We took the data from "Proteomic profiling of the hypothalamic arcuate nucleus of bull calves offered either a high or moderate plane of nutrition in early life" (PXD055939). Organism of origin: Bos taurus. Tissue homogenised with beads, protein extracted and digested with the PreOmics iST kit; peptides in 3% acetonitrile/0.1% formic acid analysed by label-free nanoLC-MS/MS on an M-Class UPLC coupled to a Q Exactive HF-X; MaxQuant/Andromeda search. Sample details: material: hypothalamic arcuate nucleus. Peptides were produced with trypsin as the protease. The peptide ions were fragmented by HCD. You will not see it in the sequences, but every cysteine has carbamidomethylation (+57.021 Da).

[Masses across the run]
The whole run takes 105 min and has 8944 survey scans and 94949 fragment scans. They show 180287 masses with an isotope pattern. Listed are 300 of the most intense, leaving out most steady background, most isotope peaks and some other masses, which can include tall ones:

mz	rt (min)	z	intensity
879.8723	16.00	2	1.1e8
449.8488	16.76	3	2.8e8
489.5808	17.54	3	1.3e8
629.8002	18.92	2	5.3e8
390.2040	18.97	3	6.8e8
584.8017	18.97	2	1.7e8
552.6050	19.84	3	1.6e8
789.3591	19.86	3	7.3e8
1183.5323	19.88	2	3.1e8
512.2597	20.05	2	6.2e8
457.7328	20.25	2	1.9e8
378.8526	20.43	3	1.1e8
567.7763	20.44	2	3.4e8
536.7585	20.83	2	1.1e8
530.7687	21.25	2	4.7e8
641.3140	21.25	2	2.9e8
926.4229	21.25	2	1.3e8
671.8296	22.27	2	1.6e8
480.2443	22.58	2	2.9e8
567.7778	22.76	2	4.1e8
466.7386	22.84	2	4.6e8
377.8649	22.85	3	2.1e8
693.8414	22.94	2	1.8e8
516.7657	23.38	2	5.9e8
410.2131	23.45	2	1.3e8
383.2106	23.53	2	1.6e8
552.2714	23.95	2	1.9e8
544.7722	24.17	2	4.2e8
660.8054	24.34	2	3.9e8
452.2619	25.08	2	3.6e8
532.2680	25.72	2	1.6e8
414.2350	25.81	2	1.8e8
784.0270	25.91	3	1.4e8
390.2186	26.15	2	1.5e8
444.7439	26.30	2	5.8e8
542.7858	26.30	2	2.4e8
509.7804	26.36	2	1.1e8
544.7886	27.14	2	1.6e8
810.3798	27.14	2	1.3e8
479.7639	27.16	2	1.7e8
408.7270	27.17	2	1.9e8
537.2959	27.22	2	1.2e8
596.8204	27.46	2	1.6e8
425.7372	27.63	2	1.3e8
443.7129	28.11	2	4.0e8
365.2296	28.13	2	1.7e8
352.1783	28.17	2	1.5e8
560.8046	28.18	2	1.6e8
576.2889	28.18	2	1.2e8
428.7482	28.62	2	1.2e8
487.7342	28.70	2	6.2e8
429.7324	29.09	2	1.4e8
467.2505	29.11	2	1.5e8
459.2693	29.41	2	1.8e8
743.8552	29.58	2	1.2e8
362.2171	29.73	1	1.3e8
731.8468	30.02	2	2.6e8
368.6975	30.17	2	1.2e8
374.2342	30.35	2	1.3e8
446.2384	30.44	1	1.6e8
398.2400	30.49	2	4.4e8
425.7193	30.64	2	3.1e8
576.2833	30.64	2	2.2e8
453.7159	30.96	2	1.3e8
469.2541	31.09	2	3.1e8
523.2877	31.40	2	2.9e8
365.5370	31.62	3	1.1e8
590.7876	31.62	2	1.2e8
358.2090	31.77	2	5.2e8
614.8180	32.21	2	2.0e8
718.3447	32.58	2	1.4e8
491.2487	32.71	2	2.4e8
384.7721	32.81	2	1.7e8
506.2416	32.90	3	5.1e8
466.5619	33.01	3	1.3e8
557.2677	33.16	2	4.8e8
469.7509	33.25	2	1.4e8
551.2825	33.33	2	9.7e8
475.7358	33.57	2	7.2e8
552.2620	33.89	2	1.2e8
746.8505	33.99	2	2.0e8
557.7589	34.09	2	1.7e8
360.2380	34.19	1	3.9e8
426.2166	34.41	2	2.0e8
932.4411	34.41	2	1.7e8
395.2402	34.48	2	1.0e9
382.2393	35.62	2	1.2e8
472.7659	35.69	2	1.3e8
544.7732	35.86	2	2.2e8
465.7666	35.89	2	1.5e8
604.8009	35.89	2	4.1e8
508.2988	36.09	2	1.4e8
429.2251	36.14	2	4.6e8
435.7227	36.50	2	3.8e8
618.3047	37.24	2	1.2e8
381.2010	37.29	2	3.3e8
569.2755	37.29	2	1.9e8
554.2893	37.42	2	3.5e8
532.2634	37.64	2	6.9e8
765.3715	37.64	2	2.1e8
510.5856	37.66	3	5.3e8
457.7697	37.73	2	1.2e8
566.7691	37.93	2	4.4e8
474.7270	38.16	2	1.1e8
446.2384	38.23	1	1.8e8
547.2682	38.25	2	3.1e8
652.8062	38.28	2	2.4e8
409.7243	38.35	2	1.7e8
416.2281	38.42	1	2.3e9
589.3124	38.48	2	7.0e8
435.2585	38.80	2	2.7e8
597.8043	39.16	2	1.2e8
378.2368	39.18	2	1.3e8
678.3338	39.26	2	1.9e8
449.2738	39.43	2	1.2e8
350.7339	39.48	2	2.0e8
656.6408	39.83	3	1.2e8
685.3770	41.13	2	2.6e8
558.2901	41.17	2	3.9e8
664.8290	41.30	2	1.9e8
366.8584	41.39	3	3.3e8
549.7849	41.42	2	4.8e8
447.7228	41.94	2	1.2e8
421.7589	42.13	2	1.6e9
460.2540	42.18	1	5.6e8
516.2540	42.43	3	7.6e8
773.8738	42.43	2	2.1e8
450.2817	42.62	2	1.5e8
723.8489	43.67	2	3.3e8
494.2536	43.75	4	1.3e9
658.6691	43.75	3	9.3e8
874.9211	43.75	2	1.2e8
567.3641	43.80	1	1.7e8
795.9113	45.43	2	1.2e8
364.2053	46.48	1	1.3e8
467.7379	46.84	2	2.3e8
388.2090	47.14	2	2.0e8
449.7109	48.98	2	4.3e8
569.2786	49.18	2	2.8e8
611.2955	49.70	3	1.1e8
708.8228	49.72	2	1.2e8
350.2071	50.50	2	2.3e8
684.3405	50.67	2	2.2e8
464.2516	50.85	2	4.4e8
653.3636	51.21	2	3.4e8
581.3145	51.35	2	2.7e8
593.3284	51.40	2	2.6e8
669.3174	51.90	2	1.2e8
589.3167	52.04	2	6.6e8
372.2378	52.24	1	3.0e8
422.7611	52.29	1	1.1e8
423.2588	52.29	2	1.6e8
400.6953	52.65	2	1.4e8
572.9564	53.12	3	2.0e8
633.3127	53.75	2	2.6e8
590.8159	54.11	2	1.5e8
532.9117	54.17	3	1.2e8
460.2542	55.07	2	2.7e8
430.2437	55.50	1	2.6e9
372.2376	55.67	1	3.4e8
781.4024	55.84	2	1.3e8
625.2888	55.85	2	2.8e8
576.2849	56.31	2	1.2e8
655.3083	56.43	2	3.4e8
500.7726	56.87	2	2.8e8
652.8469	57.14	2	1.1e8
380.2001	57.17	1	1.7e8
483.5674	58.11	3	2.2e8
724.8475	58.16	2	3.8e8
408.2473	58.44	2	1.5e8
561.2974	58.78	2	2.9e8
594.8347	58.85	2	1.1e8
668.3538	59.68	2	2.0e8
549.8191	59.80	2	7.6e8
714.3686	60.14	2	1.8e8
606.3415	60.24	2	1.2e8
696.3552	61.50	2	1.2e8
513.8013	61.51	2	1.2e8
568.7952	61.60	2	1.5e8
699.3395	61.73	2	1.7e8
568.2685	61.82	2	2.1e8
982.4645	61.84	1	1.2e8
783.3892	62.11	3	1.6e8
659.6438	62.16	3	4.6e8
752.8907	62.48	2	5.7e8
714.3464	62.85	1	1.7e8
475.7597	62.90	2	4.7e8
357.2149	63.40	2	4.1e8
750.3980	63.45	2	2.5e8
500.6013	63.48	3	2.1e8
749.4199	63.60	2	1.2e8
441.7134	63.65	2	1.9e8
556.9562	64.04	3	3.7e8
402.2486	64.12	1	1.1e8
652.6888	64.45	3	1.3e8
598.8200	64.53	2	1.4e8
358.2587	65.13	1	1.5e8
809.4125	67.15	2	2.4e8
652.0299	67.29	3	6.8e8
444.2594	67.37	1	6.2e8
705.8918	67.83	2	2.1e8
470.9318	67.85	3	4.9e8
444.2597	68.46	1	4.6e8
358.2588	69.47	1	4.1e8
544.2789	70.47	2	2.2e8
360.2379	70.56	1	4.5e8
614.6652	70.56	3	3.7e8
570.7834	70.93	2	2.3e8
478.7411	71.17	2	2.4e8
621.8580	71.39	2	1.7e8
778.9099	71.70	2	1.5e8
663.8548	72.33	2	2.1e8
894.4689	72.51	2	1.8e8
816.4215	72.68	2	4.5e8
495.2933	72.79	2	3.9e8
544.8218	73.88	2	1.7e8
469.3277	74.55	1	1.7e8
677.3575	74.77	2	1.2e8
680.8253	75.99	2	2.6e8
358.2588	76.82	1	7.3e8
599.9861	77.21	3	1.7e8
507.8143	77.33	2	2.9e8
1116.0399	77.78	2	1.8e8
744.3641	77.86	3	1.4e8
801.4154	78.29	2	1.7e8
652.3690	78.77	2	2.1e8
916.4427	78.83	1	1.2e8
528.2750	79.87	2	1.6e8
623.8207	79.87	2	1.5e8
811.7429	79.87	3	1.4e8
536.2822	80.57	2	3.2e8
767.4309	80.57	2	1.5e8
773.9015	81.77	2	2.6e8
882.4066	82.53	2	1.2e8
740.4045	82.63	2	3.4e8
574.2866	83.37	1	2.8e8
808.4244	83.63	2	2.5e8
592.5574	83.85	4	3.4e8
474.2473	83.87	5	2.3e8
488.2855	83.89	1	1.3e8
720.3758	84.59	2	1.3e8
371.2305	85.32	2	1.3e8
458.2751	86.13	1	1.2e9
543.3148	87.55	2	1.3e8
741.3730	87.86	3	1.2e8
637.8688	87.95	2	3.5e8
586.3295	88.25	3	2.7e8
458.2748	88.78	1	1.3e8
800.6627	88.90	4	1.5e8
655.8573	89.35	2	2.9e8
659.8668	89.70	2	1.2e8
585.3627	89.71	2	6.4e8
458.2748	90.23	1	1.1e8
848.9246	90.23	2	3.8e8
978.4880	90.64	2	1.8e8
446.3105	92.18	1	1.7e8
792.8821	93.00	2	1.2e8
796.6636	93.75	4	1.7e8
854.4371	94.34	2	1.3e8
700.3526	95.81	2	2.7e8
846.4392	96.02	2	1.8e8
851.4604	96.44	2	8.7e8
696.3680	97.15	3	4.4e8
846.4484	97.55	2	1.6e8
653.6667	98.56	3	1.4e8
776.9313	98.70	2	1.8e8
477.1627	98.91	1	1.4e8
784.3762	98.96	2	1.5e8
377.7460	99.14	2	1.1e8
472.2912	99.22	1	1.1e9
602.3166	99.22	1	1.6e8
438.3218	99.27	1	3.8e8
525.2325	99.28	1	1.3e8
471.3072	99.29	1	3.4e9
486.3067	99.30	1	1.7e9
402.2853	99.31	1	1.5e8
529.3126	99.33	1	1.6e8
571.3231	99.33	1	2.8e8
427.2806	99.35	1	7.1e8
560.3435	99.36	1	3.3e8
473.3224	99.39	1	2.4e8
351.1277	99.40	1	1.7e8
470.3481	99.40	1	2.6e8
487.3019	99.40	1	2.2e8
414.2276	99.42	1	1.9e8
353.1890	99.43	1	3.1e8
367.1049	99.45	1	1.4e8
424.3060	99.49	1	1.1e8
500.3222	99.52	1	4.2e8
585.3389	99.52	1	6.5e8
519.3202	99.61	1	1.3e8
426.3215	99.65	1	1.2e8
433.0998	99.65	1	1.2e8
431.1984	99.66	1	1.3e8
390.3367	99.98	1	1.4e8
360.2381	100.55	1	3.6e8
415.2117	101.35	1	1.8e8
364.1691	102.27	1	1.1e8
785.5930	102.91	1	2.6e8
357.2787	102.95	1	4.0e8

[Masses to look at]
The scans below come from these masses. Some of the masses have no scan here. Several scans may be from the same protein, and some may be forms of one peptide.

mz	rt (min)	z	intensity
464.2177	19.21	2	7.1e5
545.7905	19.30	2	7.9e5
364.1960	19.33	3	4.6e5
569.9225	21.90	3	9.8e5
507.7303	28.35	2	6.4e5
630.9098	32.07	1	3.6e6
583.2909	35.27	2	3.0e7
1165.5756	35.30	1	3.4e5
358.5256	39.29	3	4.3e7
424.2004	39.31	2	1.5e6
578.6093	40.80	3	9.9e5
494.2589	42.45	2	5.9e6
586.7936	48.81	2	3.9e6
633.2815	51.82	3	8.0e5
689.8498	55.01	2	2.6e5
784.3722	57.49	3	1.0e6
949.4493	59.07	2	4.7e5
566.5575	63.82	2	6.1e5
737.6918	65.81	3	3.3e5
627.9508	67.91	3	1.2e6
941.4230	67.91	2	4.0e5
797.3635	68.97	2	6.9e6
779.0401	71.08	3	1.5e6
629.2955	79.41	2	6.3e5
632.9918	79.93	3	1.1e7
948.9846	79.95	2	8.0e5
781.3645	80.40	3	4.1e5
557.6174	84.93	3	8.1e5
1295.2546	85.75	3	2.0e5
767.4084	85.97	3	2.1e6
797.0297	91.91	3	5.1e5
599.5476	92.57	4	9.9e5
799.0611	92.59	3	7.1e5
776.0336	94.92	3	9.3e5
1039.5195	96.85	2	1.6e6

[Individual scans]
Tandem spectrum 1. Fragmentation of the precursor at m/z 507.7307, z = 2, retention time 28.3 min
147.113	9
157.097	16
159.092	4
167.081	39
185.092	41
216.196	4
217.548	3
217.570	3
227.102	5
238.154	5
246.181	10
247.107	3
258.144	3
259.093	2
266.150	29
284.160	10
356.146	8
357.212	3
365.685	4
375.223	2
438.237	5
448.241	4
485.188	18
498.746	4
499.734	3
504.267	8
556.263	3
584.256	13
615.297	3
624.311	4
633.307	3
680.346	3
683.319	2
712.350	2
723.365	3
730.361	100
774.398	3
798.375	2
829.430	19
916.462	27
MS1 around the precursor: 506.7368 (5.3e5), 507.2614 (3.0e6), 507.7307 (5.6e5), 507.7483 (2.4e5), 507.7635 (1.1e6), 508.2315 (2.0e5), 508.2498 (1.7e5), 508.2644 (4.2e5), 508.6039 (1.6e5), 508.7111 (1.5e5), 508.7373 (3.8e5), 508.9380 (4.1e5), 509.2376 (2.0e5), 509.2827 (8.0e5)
Rank 1: ESSSWYQK
Match probability: 0.90
Next best: none in contention
Protein: Inositol polyphosphate 5-phosphatase OCRL (OCRL, A0A3Q1N3L2)
Ions assigned:
* 147.113 = y1
* 438.237 = y3
* 624.311 = y4
* 798.375 = y6
* 258.144 = y2-NH3
* 159.092 = immonium W

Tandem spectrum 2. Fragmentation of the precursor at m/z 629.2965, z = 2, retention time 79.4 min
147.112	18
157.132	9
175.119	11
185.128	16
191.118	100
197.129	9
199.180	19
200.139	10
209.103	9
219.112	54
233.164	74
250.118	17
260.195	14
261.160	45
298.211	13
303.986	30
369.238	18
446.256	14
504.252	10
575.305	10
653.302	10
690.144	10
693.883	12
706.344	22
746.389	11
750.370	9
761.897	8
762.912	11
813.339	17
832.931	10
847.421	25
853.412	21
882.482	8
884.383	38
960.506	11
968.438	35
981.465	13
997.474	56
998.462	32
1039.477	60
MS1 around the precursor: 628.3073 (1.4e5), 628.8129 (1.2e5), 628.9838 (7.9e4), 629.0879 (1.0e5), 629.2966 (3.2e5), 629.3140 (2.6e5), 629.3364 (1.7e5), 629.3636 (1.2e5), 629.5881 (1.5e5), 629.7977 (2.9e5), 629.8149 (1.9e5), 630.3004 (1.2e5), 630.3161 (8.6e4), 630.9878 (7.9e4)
Rank 1: AFADFMEGEIK
Match probability: 0.99
Next best: none in contention
Protein: Inositol polyphosphate 5-phosphatase OCRL (OCRL, A0A3Q1N3L2)
Ions assigned:
* 147.112 = y1
* 260.195 = y2
* 446.256 = y4
* 575.305 = y5
* 706.344 = y6
* 853.412 = y7
* 968.438 = y8
* 1039.477 = y9
* 219.112 = b2
* 191.118 = a2

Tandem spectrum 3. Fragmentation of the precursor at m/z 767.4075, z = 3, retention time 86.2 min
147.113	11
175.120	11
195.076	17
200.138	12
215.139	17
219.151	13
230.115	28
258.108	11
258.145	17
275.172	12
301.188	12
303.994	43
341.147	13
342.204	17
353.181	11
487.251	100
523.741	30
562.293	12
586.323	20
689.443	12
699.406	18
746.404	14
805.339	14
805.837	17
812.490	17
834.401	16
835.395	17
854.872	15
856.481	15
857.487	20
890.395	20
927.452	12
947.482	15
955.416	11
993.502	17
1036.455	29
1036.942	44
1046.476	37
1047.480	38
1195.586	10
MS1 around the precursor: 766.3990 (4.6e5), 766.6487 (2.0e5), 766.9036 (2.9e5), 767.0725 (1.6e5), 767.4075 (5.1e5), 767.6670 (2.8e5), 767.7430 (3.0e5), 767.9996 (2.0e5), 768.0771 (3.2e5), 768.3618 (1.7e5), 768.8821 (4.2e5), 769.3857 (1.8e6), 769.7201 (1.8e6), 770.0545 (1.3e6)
Rank 1: FVSEVLAAQEAQSQLLVPDQK
Match probability: 0.90
Next best: none in contention
Protein: Inositol polyphosphate 5-phosphatase OCRL (OCRL, A0A3Q1N3L2)
Ions assigned:
* 147.113 = y1
* 275.172 = y2
* 487.251 = y4
* 586.323 = y5
* 699.406 = y6
* 812.490 = y7
* 562.293 = b5
* 746.404 = b7
* 258.145 = y2-NH3
* 219.151 = a2
* 341.147 = internal-PDQ
* 342.204 = internal-EVL

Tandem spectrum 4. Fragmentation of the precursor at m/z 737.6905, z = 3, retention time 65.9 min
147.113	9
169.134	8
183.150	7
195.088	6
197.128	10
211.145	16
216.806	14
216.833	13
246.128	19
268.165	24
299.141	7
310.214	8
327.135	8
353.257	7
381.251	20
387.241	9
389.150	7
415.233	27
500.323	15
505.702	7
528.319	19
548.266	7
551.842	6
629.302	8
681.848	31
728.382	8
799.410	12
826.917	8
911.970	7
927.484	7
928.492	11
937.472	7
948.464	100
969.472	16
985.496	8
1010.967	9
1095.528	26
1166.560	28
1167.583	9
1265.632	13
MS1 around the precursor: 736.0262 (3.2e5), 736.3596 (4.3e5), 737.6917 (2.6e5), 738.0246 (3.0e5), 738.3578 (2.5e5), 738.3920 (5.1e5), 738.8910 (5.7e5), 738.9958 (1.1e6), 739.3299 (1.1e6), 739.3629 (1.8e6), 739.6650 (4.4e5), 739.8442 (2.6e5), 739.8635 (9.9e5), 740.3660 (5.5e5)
Rank 1: CLDAVVSTRHEM[Oxidation]LPEFYK
Match probability: 0.60
Next best: anything else, 0.40
Protein: Cullin-associated NEDD8-dissociated protein 1 (CAND1, A7MBJ5), if the peptide is right
Ions assigned:
* 147.113 = y1
* 826.917 = y13 2+
* 911.970 = y15 2+
* 969.472 = y16 2+
* 389.150 = b3
* 985.496 = b9-NH3
* 246.128 = a2
Further peaks fit a co-eluting peptide: IPVAFPSGDASSLSK, 2+, precursor 738.39. Ions: b2 211.145, b3 310.214, b4 381.251, b5 528.319, y10 948.464

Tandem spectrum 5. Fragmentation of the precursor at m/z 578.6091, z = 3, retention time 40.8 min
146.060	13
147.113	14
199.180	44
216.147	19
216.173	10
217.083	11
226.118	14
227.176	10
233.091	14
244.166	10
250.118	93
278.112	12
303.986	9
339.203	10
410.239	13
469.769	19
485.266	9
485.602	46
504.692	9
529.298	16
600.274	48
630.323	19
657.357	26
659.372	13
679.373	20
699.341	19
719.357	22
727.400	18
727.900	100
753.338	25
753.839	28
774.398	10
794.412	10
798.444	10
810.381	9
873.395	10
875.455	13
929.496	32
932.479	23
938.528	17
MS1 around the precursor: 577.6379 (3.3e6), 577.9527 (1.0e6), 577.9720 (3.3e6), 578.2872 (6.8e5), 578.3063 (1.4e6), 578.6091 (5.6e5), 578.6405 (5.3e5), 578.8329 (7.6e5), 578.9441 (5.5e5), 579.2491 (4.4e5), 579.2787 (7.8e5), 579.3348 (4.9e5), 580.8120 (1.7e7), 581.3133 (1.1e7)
Rank 1: DRVNDVCTN[Deamidated]GQDLVK
Match probability: 0.90
Next best: none in contention
Protein: Spectrin alpha chain, non-erythrocytic 1 (SPTAN1, E1BFB0)
Ions assigned:
* 147.113 = y1
* 659.372 = y6
* 774.398 = y7
* 600.274 = b5
* 699.341 = b6

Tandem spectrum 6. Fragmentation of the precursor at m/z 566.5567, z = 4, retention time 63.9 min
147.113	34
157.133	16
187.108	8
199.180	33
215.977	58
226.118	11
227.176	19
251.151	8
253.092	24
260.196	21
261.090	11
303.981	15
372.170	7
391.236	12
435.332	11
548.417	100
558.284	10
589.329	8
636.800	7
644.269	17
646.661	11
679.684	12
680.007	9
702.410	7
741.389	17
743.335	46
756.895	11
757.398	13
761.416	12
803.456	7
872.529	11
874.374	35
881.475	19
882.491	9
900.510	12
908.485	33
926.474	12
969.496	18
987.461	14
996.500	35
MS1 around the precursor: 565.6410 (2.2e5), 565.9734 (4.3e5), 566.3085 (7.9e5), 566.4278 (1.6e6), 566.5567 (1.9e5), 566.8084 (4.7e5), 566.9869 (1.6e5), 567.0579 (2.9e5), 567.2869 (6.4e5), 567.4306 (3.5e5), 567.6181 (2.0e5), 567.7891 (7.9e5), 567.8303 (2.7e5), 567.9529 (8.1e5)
Rank 1: no peptide assigned

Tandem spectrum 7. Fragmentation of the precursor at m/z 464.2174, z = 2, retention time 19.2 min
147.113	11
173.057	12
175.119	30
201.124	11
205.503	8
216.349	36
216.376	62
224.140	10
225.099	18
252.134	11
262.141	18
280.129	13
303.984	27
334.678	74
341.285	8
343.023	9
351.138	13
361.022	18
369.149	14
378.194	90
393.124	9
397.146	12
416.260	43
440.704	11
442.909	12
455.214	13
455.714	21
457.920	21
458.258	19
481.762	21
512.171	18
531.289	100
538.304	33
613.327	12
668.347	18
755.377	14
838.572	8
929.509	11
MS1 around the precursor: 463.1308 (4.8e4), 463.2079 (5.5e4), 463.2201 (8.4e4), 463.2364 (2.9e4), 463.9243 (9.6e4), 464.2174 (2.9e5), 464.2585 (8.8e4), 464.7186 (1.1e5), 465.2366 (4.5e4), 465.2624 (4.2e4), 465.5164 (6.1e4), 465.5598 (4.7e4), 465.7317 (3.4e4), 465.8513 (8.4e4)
Rank 1: GDSHDLQR
Match probability: 0.99
Next best: none in contention
Protein: Spectrin alpha chain, non-erythrocytic 1 (SPTAN1, E1BFB0)
Ions assigned:
* 175.119 = y1
* 416.260 = y3
* 531.289 = y4
* 668.347 = y5
* 334.678 = y5 2+
* 755.377 = y6
* 378.194 = y6 2+
* 173.057 = b2
* 397.146 = b4
* 512.171 = b5
* 369.149 = a4
* 455.214 = precursor-H2O 2+
* 225.099 = internal-SH

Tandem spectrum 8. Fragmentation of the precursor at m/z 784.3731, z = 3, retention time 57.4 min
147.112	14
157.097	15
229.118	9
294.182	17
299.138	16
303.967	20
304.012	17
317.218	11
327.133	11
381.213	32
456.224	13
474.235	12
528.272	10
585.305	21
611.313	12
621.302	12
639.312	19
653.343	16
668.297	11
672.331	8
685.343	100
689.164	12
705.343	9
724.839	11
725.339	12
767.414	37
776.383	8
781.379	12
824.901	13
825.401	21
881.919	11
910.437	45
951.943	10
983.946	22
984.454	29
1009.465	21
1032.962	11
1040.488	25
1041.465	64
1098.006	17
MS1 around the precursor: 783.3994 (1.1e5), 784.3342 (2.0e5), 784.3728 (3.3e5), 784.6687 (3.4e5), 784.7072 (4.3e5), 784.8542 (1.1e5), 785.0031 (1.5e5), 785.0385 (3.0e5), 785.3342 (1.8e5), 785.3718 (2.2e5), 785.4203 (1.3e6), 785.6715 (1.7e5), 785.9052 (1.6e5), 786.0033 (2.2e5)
Rank 1: GVIDM[Oxidation]GNSLIDRGACAGSEDAVK
Match probability: 0.99
Next best: none in contention
Protein: Spectrin alpha chain, non-erythrocytic 1 (SPTAN1, E1BFB0)
Ions assigned:
* 147.112 = y1
* 317.218 = y3
* 705.343 = y7
* 776.383 = y8
* 668.297 = y13 2+
* 724.839 = y14 2+
* 781.379 = y15 2+
* 824.901 = y16 2+
* 881.919 = y17 2+
* 910.437 = y18 2+
* 983.946 = y19 2+
* 1041.465 = y20 2+
* 1098.006 = y21 2+
* 157.097 = b2
* 1009.465 = y20-CH4SO 2+
* 1032.962 = y20-NH3 2+
* 639.312 = b7-CH4SO
* 725.339 = y14 2+ isotope
* 825.401 = y16 2+ isotope
* 984.454 = y19 2+ isotope

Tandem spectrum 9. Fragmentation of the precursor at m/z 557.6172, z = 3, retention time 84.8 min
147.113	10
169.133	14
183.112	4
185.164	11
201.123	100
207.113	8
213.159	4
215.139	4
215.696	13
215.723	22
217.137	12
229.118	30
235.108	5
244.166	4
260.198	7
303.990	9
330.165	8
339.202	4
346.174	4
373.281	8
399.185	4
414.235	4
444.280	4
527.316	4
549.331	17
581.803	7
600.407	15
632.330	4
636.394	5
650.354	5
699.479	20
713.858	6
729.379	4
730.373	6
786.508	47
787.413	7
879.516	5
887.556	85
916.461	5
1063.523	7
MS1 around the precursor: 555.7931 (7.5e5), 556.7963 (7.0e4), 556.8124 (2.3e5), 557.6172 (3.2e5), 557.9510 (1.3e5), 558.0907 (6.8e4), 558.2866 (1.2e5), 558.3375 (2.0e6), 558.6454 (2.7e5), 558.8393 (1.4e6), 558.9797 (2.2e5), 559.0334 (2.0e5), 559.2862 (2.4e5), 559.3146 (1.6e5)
Rank 1: IMYTVFEHTFQVR
Match probability: 0.90
Next best: none in contention
Protein: Glycine--tRNA ligase (GARS1, A5D7A2)
Ions assigned:
* 650.354 = y5
* 787.413 = y6
* 916.461 = y7
* 1063.523 = y8
* 581.803 = y9 2+
* 632.330 = y10 2+
* 713.858 = y11 2+
* 217.137 = a2

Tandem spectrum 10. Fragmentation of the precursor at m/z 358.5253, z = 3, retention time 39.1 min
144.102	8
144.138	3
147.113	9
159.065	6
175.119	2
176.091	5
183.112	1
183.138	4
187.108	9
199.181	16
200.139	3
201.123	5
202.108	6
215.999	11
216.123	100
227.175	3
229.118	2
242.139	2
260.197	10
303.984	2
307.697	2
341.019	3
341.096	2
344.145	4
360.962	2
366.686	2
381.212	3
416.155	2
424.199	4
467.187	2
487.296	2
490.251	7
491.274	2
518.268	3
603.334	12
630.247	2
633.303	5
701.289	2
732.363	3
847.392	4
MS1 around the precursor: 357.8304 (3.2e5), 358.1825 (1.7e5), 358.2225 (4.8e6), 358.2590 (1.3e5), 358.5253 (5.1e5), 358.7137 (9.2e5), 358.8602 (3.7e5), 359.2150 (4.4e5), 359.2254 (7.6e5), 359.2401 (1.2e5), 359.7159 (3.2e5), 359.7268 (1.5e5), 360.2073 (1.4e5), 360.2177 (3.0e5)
Rank 1: LIDVDHYAK
Match probability: 0.99
Next best: none in contention
Protein: Spectrin alpha chain, non-erythrocytic 1 (SPTAN1, E1BFB0)
Ions assigned:
* 147.113 = y1
* 381.212 = y3
* 518.268 = y4
* 633.303 = y5
* 732.363 = y6
* 366.686 = y6 2+
* 847.392 = y7
* 424.199 = y7 2+
* 227.175 = b2
* 200.139 = y2-H2O
* 201.123 = y2-NH3
* 199.181 = a2
* 416.155 = internal-DHY
* 467.187 = internal-DVDH

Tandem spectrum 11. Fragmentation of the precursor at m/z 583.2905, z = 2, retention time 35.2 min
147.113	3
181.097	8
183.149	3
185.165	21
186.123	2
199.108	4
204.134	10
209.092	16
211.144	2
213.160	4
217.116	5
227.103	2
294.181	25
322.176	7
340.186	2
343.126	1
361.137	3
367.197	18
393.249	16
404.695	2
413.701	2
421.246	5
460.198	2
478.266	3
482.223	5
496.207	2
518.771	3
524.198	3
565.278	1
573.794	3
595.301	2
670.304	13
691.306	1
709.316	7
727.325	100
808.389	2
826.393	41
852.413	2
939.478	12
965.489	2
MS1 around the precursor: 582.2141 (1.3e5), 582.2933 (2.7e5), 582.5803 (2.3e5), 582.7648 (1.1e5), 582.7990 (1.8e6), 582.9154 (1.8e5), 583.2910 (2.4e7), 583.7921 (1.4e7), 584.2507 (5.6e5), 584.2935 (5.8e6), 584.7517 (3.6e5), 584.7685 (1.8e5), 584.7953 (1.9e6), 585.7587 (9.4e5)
Rank 1: EPIVGSTDYGK
Match probability: 0.99
Next best: none in contention
Protein: Spectrin alpha chain, non-erythrocytic 1 (SPTAN1, E1BFB0)
Ions assigned:
* 147.113 = y1
* 204.134 = y2
* 367.197 = y3
* 482.223 = y4
* 670.304 = y6
* 727.325 = y7
* 826.393 = y8
* 413.701 = y8 2+
* 939.478 = y9
* 518.771 = y10 2+
* 227.103 = b2
* 340.186 = b3
* 186.123 = y2-H2O
* 709.316 = y7-H2O
* 808.389 = y8-H2O
* 404.695 = y8-H2O 2+
* 209.092 = b2-H2O
* 322.176 = b3-H2O
* 421.246 = b4-H2O
* 478.266 = b5-H2O
* 199.108 = a2
* 183.149 = internal-PI-CO
* 185.165 = internal-IV-CO
* 211.144 = internal-PI
* 213.160 = internal-IV
* 361.137 = internal-GSTD

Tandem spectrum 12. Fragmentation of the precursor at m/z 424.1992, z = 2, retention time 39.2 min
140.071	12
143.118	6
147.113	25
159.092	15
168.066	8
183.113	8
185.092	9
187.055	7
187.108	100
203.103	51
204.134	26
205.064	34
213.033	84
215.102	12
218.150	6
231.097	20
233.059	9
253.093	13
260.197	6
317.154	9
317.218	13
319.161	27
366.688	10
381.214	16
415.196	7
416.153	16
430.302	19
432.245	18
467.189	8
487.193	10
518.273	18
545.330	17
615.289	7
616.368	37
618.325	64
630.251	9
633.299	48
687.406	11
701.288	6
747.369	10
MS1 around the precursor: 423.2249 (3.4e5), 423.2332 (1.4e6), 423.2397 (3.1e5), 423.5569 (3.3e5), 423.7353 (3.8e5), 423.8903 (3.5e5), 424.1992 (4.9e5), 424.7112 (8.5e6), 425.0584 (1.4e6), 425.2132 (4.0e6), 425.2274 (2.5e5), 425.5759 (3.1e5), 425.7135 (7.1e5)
Relative to scan 10, the neutral mass is about 226.17 Da lighter. The two peak together, so the shorter may have broken off the longer in the ion source. The peaks in common include that scan's y1, y3, y4, y5 and y6 2+.
Rank 1: DVDHYAK
Match probability: 0.99
Next best: none in contention
Protein: Spectrin alpha chain, non-erythrocytic 1 (SPTAN1, E1BFB0)
Ions assigned:
* 147.113 = y1
* 218.150 = y2
* 381.214 = y3
* 518.273 = y4
* 633.299 = y5
* 317.154 = y5 2+
* 366.688 = y6 2+
* 215.102 = b2
* 467.189 = b4
* 630.251 = b5
* 701.288 = b6
* 615.289 = y5-H2O
* 187.108 = a2
* 415.196 = precursor-H2O 2+
* 416.153 = internal-DHY
* 487.193 = internal-DHYA

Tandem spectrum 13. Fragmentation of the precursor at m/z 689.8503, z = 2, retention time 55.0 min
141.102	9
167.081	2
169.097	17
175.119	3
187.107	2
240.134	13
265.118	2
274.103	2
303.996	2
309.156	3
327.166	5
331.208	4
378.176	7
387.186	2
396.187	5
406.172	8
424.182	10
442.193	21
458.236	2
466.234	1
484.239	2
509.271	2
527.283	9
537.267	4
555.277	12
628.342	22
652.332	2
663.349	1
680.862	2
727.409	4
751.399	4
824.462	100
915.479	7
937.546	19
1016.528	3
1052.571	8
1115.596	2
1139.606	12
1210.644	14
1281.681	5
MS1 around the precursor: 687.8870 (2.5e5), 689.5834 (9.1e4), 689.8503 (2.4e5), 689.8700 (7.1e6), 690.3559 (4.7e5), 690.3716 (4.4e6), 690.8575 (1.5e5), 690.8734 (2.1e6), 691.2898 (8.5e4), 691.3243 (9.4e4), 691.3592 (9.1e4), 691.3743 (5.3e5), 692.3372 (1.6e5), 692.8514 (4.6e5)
Rank 1: DVATETVGTGIMGK
Match probability: 0.60
Next best: anything else, 0.40
Protein: Inositol polyphosphate 5-phosphatase OCRL (OCRL, A0A3Q1N3L2), if the peptide is right
Ions assigned:
* 663.349 = y7
* 387.186 = b4
* 187.107 = a2

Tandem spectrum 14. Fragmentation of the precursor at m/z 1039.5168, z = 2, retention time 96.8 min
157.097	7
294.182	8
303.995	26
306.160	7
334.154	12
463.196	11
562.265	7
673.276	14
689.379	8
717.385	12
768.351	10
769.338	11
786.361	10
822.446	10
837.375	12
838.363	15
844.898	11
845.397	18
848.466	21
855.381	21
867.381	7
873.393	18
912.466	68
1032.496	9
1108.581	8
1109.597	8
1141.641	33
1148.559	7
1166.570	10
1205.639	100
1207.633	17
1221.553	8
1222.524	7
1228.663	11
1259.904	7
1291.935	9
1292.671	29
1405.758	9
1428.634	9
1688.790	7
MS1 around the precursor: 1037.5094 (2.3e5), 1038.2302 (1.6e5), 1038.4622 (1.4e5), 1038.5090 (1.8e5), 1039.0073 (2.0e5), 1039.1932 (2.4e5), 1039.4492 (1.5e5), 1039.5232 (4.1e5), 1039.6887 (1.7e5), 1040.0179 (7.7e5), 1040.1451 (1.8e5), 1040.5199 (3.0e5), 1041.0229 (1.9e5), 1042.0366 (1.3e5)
Rank 1: SPTTGNDLSPPVPFNLM[Oxidation]FK
Match probability: 0.90
Next best: none in contention
Protein: Glycine--tRNA ligase (GARS1, A5D7A2)
Ions assigned:
* 294.182 = y2
* 912.466 = y7
* 1108.581 = y9
* 1205.639 = y10
* 1292.671 = y11
* 1405.758 = y12
* 673.276 = b7
* 786.361 = b8
* 873.393 = b9
* 1166.570 = b12
* 848.466 = y7-CH4SO
* 1141.641 = y10-CH4SO
* 768.351 = b8-H2O
* 769.338 = b8-NH3
* 855.381 = b9-H2O
* 1148.559 = b12-H2O
* 157.097 = a2
* 845.397 = a9
Further peaks fit a co-eluting peptide: FWEVISDEHGIDPTGTYHGDSDLQLER, 3+, precursor 1039.48. Ions: b2 334.154, b3 463.196, b4 562.265, y9 1032.496, b12 1428.634, y15 1688.790

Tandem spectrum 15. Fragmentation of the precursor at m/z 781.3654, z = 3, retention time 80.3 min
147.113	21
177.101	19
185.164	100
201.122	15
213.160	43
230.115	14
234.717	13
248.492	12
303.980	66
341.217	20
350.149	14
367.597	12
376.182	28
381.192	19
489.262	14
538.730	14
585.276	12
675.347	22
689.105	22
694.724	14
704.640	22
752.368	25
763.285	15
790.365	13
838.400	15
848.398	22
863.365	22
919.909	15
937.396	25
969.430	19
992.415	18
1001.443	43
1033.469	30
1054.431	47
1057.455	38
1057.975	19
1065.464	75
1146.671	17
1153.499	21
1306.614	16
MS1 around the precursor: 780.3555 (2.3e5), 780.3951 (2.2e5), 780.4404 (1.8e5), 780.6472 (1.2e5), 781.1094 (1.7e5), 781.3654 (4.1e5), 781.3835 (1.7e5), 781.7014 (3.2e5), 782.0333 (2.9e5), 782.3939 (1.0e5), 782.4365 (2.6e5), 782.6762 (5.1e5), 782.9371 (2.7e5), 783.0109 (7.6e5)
Rank 1: LVQYLRECEDVM[Oxidation]DWINDK
Match probability: 0.99
Next best: none in contention
Protein: Spectrin alpha chain, non-erythrocytic 1 (SPTAN1, E1BFB0)
Ions assigned:
* 147.113 = y1
* 376.182 = y3
* 489.262 = y4
* 675.347 = y5
* 790.365 = y6
* 937.396 = y7
* 863.365 = y13 2+
* 919.909 = y14 2+
* 1001.443 = y15 2+
* 1065.464 = y16 2+
* 213.160 = b2
* 341.217 = b3
* 1306.614 = b10
* 992.415 = y15-H2O 2+
* 1033.469 = y16-CH4SO 2+
* 185.164 = a2

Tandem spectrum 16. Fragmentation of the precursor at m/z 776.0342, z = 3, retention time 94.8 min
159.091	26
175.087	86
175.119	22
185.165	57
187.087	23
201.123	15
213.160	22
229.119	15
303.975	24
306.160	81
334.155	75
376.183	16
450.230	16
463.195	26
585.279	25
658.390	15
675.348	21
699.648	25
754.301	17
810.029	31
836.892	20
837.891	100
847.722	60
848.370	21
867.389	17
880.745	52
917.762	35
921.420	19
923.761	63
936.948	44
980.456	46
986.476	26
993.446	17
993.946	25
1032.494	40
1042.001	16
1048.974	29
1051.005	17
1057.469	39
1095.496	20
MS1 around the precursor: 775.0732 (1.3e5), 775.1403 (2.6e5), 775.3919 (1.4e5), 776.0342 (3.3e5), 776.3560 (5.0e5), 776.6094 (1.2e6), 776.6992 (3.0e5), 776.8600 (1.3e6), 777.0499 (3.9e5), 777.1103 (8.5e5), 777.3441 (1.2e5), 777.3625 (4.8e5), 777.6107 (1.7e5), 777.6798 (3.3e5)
Against scan 15, this peptide measures about 15.99 Da lighter. The peaks in common include that scan's b2, y3 and y5. Shifted by that mass, divided by the ion's charge: that scan's y7 to 921.420, y15 2+ to 993.446, y16 2+ to 1057.469.
Rank 1: LVQYLRECEDVMDWINDK
Match probability: 0.90
Next best: none in contention
Protein: Spectrin alpha chain, non-erythrocytic 1 (SPTAN1, E1BFB0)
Ions assigned:
* 376.183 = y3
* 675.348 = y5
* 921.420 = y7
* 993.446 = y15 2+
* 1057.469 = y16 2+
* 213.160 = b2
* 185.165 = a2
* 159.091 = immonium W
* 993.946 = y15 2+ isotope

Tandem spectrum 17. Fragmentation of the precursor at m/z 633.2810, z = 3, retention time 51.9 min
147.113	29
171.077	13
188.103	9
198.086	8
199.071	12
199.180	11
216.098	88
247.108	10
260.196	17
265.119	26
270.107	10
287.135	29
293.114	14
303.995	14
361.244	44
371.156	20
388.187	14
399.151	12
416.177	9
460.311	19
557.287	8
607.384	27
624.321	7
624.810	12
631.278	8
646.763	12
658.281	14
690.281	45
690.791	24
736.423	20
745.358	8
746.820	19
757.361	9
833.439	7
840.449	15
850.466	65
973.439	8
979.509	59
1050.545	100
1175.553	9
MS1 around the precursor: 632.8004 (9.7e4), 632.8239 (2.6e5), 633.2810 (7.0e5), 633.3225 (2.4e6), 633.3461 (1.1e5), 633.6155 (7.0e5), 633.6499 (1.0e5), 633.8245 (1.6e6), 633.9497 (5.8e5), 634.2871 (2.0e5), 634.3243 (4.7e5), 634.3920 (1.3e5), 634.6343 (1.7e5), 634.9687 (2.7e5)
Rank 1: EYLLSGDM[Oxidation]SEAEHCLK
Match probability: 0.99
Next best: none in contention
Protein: Programmed cell death protein 4 (PDCD4, A4IFD1)
Ions assigned:
* 147.113 = y1
* 260.196 = y2
* 557.287 = y4
* 757.361 = y6
* 973.439 = y8
* 646.763 = y11 2+
* 690.281 = y12 2+
* 746.820 = y13 2+
* 293.114 = b2
* 658.281 = y12-CH4SO 2+
* 388.187 = b3-H2O
* 265.119 = a2

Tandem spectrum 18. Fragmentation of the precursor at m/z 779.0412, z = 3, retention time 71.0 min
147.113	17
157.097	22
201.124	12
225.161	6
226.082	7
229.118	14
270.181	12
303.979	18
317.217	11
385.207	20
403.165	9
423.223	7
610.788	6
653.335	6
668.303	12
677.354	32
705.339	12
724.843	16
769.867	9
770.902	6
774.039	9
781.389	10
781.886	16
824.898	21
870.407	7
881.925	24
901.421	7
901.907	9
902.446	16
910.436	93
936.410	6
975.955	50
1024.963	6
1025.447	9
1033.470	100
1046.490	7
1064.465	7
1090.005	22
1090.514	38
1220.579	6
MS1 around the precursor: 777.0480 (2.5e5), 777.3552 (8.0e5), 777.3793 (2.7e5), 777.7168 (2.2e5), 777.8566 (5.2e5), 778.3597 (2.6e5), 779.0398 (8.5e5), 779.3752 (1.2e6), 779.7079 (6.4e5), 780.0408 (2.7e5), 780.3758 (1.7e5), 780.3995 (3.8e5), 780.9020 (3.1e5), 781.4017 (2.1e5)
Compared with scan 8, this peptide measures about 16.00 Da lighter. Recurring here: scan 8's y3, y7, y13 2+, y14 2+, y15 2+, y16 2+, y17 2+ and y18 2+. Moved by the same mass, divided by the ion's charge: scan 8's y19 2+ to 975.955, y20 2+ to 1033.470, y21 2+ to 1090.005.
Rank 1: GVIDMGNSLIDRGACAGSEDAVK
Match probability: 0.99
Next best: none in contention
Protein: Spectrin alpha chain, non-erythrocytic 1 (SPTAN1, E1BFB0)
Ions assigned:
* 147.113 = y1
* 317.217 = y3
* 705.339 = y7
* 936.410 = y9
* 1064.465 = y11
* 1220.579 = y12
* 610.788 = y12 2+
* 668.303 = y13 2+
* 724.843 = y14 2+
* 781.389 = y15 2+
* 824.898 = y16 2+
* 881.925 = y17 2+
* 910.436 = y18 2+
* 975.955 = y19 2+
* 1033.470 = y20 2+
* 1090.005 = y21 2+
* 157.097 = b2
* 270.181 = b3
* 385.207 = b4
* 901.421 = y18-H2O 2+
* 1024.963 = y20-NH3 2+
* 870.407 = b9-NH3
* 201.124 = internal-SL
* 229.118 = internal-ID
* 781.886 = y15 2+ isotope
* 1090.514 = y21 2+ isotope

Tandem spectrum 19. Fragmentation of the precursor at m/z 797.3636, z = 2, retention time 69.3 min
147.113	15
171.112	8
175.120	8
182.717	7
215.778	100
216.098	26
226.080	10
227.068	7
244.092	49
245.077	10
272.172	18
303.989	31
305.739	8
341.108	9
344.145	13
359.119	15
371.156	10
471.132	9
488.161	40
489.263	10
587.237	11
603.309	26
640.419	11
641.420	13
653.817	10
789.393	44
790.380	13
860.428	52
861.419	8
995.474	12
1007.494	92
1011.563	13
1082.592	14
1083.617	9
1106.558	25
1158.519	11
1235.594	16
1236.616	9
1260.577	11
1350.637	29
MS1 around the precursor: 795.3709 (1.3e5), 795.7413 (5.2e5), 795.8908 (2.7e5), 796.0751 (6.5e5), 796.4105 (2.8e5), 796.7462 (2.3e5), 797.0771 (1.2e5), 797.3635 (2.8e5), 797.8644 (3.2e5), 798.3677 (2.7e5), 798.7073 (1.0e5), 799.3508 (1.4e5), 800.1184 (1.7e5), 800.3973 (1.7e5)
Rank 1: NEDEVFAWNNEVK
Match probability: 0.99
Next best: none in contention
Protein: Alpha-aminoadipic semialdehyde dehydrogenase (ALDH7A1, Q2KJC9)
Ions assigned:
* 147.113 = y1
* 489.263 = y4
* 603.309 = y5
* 789.393 = y6
* 860.428 = y7
* 1007.494 = y8
* 1106.558 = y9
* 1235.594 = y10
* 1350.637 = y11
* 244.092 = b2
* 359.119 = b3
* 488.161 = b4
* 587.237 = b5
* 226.080 = b2-H2O
* 227.068 = b2-NH3
* 341.108 = b3-H2O
* 471.132 = b4-NH3
* 216.098 = a2
* 245.077 = internal-ED
* 344.145 = internal-DEV

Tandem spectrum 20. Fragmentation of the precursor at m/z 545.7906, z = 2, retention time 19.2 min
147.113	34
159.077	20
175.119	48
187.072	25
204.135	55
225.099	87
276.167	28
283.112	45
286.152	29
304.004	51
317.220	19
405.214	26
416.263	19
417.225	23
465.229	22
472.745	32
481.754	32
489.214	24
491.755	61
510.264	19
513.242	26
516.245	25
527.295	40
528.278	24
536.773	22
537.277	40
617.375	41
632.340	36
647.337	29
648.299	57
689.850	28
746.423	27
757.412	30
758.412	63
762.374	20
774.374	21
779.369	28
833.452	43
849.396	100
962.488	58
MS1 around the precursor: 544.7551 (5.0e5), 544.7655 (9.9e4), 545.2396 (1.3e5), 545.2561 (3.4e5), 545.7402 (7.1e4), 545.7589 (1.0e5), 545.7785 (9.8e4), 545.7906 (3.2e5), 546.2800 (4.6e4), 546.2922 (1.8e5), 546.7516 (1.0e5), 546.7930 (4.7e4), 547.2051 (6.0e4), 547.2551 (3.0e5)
Rank 1: KLSDDNTIGK
Match probability: 0.99
Next best: none in contention
Protein: Spectrin alpha chain, non-erythrocytic 1 (SPTAN1, E1BFB0)
Ions assigned:
* 147.113 = y1
* 204.135 = y2
* 317.220 = y3
* 647.337 = y6
* 762.374 = y7
* 849.396 = y8
* 962.488 = y9
* 481.754 = y9 2+
* 774.374 = b7
* 472.745 = b9 2+
* 537.277 = precursor-NH3 2+

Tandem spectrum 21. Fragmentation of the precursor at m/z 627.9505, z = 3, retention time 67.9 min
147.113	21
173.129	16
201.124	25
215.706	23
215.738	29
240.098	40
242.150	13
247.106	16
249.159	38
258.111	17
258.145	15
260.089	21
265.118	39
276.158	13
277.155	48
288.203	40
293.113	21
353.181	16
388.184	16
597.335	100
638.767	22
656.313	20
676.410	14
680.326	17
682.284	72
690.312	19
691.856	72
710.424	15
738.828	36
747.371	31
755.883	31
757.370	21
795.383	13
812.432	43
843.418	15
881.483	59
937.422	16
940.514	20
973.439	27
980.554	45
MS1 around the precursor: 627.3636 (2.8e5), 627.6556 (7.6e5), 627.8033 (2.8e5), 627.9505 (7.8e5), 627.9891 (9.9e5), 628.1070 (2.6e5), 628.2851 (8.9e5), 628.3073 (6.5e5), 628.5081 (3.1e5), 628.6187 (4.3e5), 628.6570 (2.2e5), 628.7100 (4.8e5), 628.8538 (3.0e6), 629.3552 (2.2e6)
Compared with scan 17, this peptide measures about 15.99 Da lighter. Shared peaks include that scan's b2, y1, y6 and y8. Shifted by that mass, divided by the ion's charge: that scan's y11 2+ to 638.767, y12 2+ to 682.284, y13 2+ to 738.828.
Rank 1: EYLLSGDMSEAEHCLK
Match probability: 0.90
Next best: none in contention
Protein: Programmed cell death protein 4 (PDCD4, A4IFD1)
Ions assigned:
* 147.113 = y1
* 757.370 = y6
* 973.439 = y8
* 638.767 = y11 2+
* 682.284 = y12 2+
* 738.828 = y13 2+
* 293.113 = b2
* 388.184 = b3-H2O
* 265.118 = a2
* 258.145 = internal-LSG
* 260.089 = internal-SGD
Further peaks fit a co-eluting peptide: IYVGNLPPDIR, 2+, precursor 628.85. Ions: b2 277.155, y2 288.203, y5 597.335, y6 710.424, y8 881.483, y9 980.554

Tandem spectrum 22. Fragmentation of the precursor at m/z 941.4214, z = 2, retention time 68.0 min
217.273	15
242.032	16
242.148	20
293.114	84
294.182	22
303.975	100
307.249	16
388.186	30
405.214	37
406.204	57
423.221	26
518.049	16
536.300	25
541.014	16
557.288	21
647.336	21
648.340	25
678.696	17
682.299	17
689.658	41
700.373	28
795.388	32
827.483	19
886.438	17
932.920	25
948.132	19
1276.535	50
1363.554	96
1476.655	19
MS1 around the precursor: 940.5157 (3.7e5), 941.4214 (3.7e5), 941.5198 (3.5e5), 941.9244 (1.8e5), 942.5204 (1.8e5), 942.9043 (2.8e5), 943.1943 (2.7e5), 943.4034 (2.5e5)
Rank 1: EYLLSGDMSEAEHCLK
Match probability: 0.90
Next best: none in contention
Protein: Programmed cell death protein 4 (PDCD4, A4IFD1)
Ions assigned:
* 557.288 = y4
* 1276.535 = y11
* 1363.554 = y12
* 1476.655 = y13
* 293.114 = b2
* 406.204 = b3
* 388.186 = b3-H2O
* 932.920 = precursor-NH3 2+

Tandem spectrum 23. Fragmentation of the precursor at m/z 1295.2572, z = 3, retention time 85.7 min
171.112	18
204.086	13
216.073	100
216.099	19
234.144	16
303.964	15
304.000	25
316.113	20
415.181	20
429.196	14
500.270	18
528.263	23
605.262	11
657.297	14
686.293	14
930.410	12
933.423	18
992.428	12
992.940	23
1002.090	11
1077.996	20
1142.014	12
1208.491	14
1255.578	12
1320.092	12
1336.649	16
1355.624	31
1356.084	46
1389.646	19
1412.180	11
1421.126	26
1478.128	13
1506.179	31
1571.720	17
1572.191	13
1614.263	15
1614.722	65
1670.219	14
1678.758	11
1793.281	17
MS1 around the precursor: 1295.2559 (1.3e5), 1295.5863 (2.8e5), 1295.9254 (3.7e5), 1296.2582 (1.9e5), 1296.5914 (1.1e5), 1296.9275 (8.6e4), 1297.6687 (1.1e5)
Rank 1: VAEDLESEGLMAEEVQAVQQQEVYGAM[Oxidation]PRDESDSK
Match probability: 0.90
Next best: none in contention
Protein: Spectrin alpha chain, non-erythrocytic 1 (SPTAN1, E1BFB0)
Ions assigned:
* 234.144 = y2
* 933.423 = y8
* 686.293 = y12 2+
* 992.428 = y17 2+
* 1255.578 = y22 2+
* 1320.092 = y23 2+
* 1355.624 = y24 2+
* 1421.126 = y25 2+
* 1506.179 = y27 2+
* 1678.758 = y30 2+
* 171.112 = b2
* 415.181 = b4
* 528.263 = b5
* 657.297 = b6
* 930.410 = b9
* 1670.219 = y30-NH3 2+
* 500.270 = a5
* 316.113 = internal-AED
* 429.196 = internal-AEDL

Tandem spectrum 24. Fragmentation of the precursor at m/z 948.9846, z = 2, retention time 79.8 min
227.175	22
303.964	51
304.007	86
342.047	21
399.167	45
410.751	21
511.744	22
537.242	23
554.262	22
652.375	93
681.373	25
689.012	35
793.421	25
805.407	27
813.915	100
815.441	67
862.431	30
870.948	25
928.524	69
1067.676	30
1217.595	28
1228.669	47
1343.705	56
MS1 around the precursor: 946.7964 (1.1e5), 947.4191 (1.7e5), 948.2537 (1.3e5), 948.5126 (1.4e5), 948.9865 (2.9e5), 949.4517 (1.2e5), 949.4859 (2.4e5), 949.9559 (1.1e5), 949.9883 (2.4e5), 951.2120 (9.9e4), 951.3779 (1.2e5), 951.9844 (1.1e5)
Rank 1: VGNPWDSNVLYGPLHTK
Match probability: 0.90
Next best: none in contention
Protein: Alpha-aminoadipic semialdehyde dehydrogenase (ALDH7A1, Q2KJC9)
Ions assigned:
* 652.375 = y6
* 815.441 = y7
* 928.524 = y8
* 1228.669 = y11
* 1343.705 = y12
* 813.915 = y14 2+
* 870.948 = y15 2+
* 554.262 = b5
* 805.407 = y14-NH3 2+
* 862.431 = y15-NH3 2+
* 537.242 = b5-NH3
* 399.167 = internal-PWD

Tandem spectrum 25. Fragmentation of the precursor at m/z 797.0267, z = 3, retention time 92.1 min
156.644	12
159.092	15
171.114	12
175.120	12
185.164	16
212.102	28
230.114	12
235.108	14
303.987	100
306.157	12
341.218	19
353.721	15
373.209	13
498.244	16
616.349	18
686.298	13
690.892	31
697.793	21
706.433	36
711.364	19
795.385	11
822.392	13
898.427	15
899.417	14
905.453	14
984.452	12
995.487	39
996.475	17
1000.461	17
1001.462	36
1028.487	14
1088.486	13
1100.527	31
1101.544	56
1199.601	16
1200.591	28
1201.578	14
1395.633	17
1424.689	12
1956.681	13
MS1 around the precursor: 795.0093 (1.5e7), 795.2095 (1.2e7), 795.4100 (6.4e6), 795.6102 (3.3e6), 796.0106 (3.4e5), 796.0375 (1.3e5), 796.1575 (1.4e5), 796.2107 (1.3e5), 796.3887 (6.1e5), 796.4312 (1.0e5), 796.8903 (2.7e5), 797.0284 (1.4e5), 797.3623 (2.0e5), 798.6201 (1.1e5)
Rank 1: not identified

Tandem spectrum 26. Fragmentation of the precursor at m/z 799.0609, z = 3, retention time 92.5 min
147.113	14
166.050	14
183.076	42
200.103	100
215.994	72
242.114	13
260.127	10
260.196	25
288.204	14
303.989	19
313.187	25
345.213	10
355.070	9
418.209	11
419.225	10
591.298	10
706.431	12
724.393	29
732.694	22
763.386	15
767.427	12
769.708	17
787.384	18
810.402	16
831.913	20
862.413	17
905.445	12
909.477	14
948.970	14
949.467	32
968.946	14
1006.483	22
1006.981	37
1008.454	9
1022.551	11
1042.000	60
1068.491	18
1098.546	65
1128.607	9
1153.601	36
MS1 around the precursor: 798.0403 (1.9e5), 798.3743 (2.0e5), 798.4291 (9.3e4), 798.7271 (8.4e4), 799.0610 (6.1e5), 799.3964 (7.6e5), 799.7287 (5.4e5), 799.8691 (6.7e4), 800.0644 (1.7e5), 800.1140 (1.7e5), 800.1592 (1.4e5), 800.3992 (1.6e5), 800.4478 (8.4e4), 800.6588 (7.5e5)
Rank 1: AQLADSFHLQQFFRDSDELK
Match probability: 0.99
Next best: none in contention
Protein: Spectrin alpha chain, non-erythrocytic 1 (SPTAN1, E1BFB0)
Ions assigned:
* 147.113 = y1
* 260.196 = y2
* 591.298 = y5
* 862.413 = y7
* 763.386 = y12 2+
* 831.913 = y13 2+
* 905.445 = y14 2+
* 948.970 = y15 2+
* 1006.483 = y16 2+
* 1042.000 = y17 2+
* 1098.546 = y18 2+
* 732.694 = y18 3+
* 200.103 = b2
* 313.187 = b3
* 1068.491 = b18 2+
* 183.076 = b2-NH3
* 1006.981 = y16 2+ isotope

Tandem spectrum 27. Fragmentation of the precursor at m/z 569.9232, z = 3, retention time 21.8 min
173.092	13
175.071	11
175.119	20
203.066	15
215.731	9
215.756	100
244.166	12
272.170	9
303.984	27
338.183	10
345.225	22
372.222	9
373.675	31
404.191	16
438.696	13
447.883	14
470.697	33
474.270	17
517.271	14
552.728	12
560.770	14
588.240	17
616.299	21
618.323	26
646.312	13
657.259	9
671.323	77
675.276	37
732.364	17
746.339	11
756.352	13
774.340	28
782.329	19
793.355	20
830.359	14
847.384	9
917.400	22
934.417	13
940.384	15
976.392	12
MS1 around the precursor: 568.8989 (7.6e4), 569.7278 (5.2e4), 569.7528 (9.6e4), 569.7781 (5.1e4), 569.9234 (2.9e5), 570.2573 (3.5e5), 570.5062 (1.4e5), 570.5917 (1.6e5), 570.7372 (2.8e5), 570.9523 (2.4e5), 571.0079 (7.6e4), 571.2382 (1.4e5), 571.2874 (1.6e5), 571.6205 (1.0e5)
Rank 1: DSGRGDSVSDNGSEGLR
Match probability: 0.99
Next best: none in contention
Protein: Programmed cell death protein 4 (PDCD4, A4IFD1)
Ions assigned:
* 175.119 = y1
* 345.225 = y3
* 474.270 = y4
* 618.323 = y6
* 732.364 = y7
* 847.384 = y8
* 934.417 = y9
* 560.770 = y11 2+
* 203.066 = b2
* 588.240 = b6
* 675.276 = b7
* 774.340 = b8
* 976.392 = b10
* 830.359 = y8-NH3
* 917.400 = y9-NH3
* 657.259 = b7-H2O
* 175.071 = a2
* 746.339 = a8
Further peaks fit a co-eluting peptide: AEM[Oxidation]M[Oxidation]ELNDR, 2+, precursor 570.74. Ions: y3 404.191, y4 517.271, y5 646.312, y6 793.355, y7 940.384

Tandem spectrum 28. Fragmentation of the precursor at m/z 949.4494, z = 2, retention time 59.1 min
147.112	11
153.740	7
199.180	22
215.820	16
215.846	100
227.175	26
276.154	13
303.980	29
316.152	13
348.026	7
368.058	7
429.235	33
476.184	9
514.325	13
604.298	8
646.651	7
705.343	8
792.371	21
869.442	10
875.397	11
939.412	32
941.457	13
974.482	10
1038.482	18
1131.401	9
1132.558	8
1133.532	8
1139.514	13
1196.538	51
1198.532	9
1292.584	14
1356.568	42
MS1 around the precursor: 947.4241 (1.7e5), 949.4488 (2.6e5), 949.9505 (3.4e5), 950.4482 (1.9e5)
Rank 1: LLSDLCGTVM[Oxidation]STNDVEK
Match probability: 0.99
Next best: none in contention
Protein: Programmed cell death protein 4 (PDCD4, A4IFD1)
Ions assigned:
* 147.112 = y1
* 276.154 = y2
* 604.298 = y5
* 705.343 = y6
* 792.371 = y7
* 939.412 = y8
* 1038.482 = y9
* 1139.514 = y10
* 1196.538 = y11
* 1356.568 = y12
* 227.175 = b2
* 429.235 = b4
* 974.482 = y9-CH4SO
* 1292.584 = y12-CH4SO
* 941.457 = b9-H2O
* 199.180 = a2
* 316.152 = internal-LSD
* 476.184 = internal-SDLC

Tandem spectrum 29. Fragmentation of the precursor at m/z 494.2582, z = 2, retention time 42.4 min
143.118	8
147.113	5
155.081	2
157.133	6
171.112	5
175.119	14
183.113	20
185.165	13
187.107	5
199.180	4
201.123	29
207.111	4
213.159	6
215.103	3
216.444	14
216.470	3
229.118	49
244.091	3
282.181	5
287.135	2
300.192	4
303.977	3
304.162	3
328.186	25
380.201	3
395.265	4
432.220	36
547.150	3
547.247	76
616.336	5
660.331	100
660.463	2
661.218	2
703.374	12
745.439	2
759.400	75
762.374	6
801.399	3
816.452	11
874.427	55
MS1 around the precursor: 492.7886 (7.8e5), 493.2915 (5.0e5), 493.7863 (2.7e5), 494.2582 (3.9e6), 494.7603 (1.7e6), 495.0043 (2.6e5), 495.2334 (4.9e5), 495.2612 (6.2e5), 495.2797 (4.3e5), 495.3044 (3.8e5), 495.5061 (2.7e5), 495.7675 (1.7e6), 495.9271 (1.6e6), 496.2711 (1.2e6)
Rank 1: LDVLDQER
Match probability: 0.99
Next best: none in contention
Protein: Spectrin alpha chain, non-erythrocytic 1 (SPTAN1, E1BFB0)
Ions assigned:
* 175.119 = y1
* 304.162 = y2
* 432.220 = y3
* 547.247 = y4
* 660.331 = y5
* 759.400 = y6
* 380.201 = y6 2+
* 874.427 = y7
* 229.118 = b2
* 328.186 = b3
* 287.135 = y2-NH3
* 201.123 = a2
* 300.192 = a3
* 185.165 = internal-VL-CO
* 187.107 = internal-DV-CO
* 213.159 = internal-VL
* 215.103 = internal-DV
* 244.091 = internal-DQ

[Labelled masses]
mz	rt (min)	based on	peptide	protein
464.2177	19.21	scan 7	GDSHDLQR	SPTAN1
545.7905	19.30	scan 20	KLSDDNTIGK	SPTAN1
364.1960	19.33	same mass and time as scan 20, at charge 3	KLSDDNTIGK	SPTAN1
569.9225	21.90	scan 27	DSGRGDSVSDNGSEGLR	PDCD4
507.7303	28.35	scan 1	ESSSWYQK	OCRL
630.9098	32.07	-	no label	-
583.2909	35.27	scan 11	EPIVGSTDYGK	SPTAN1
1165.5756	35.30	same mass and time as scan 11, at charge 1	EPIVGSTDYGK	SPTAN1
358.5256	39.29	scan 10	LIDVDHYAK	SPTAN1
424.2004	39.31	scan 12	DVDHYAK	SPTAN1
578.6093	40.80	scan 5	DRVNDVCTN[Deamidated]GQDLVK	SPTAN1
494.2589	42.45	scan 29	LDVLDQER	SPTAN1
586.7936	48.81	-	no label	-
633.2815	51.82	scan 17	EYLLSGDM[Oxidation]SEAEHCLK	PDCD4
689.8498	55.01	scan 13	DVATETVGTGIMGK (uncertain)	OCRL, if the peptide is right
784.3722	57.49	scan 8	GVIDM[Oxidation]GNSLIDRGACAGSEDAVK	SPTAN1
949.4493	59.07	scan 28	LLSDLCGTVM[Oxidation]STNDVEK	PDCD4
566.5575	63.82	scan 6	no label	-
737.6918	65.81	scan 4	CLDAVVSTRHEM[Oxidation]LPEFYK (uncertain)	CAND1, if the peptide is right
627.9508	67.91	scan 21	EYLLSGDMSEAEHCLK	PDCD4
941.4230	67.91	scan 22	EYLLSGDMSEAEHCLK	PDCD4
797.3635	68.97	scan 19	NEDEVFAWNNEVK	ALDH7A1
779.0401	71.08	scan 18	GVIDMGNSLIDRGACAGSEDAVK	SPTAN1
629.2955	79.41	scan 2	AFADFMEGEIK	OCRL
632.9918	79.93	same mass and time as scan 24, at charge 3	VGNPWDSNVLYGPLHTK	ALDH7A1
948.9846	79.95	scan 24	VGNPWDSNVLYGPLHTK	ALDH7A1
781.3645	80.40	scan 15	LVQYLRECEDVM[Oxidation]DWINDK	SPTAN1
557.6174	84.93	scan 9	IMYTVFEHTFQVR	GARS1
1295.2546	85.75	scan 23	VAEDLESEGLMAEEVQAVQQQEVYGAM[Oxidation]PRDESDSK	SPTAN1
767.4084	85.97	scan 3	FVSEVLAAQEAQSQLLVPDQK	OCRL
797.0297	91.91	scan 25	no label	-
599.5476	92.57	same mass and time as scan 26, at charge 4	AQLADSFHLQQFFRDSDELK	SPTAN1
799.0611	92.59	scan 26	AQLADSFHLQQFFRDSDELK	SPTAN1
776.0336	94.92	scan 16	LVQYLRECEDVMDWINDK	SPTAN1
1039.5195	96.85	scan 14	SPTTGNDLSPPVPFNLM[Oxidation]FK	GARS1

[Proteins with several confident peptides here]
- Scans 1, 2 and 3: 3 peptides of Inositol polyphosphate 5-phosphatase OCRL (OCRL, A0A3Q1N3L2). These scans cover residues 104-132 and 425-435 of its 864 residues. Scan 13 may belong here too.
- Scans 5, 7, 8, 10, 11, 12, 15, 16, 18, 20, 23, 26 and 29: 11 peptides of Spectrin alpha chain, non-erythrocytic 1 (SPTAN1, E1BFB0). These scans cover residues 163-180, 579-598, 650-658, 922-932, 1165-1199, 1348-1355, 1432-1439, 1625-1647, 1846-1855 and 1941-1955 of its 2489 residues.
- Scans 9 and 14: 2 peptides of Glycine--tRNA ligase (GARS1, A5D7A2). These scans cover residues 265-283 and 584-596 of its 739 residues.
- Scans 17, 21, 22, 27 and 28: 3 peptides of Programmed cell death protein 4 (PDCD4, A4IFD1). These scans cover residues 70-86, 222-238 and 337-352 of its 469 residues.
- Scans 19 and 24: 2 peptides of Alpha-aminoadipic semialdehyde dehydrogenase (ALDH7A1, Q2KJC9). These scans cover residues 359-375 and 440-452 of its 539 residues.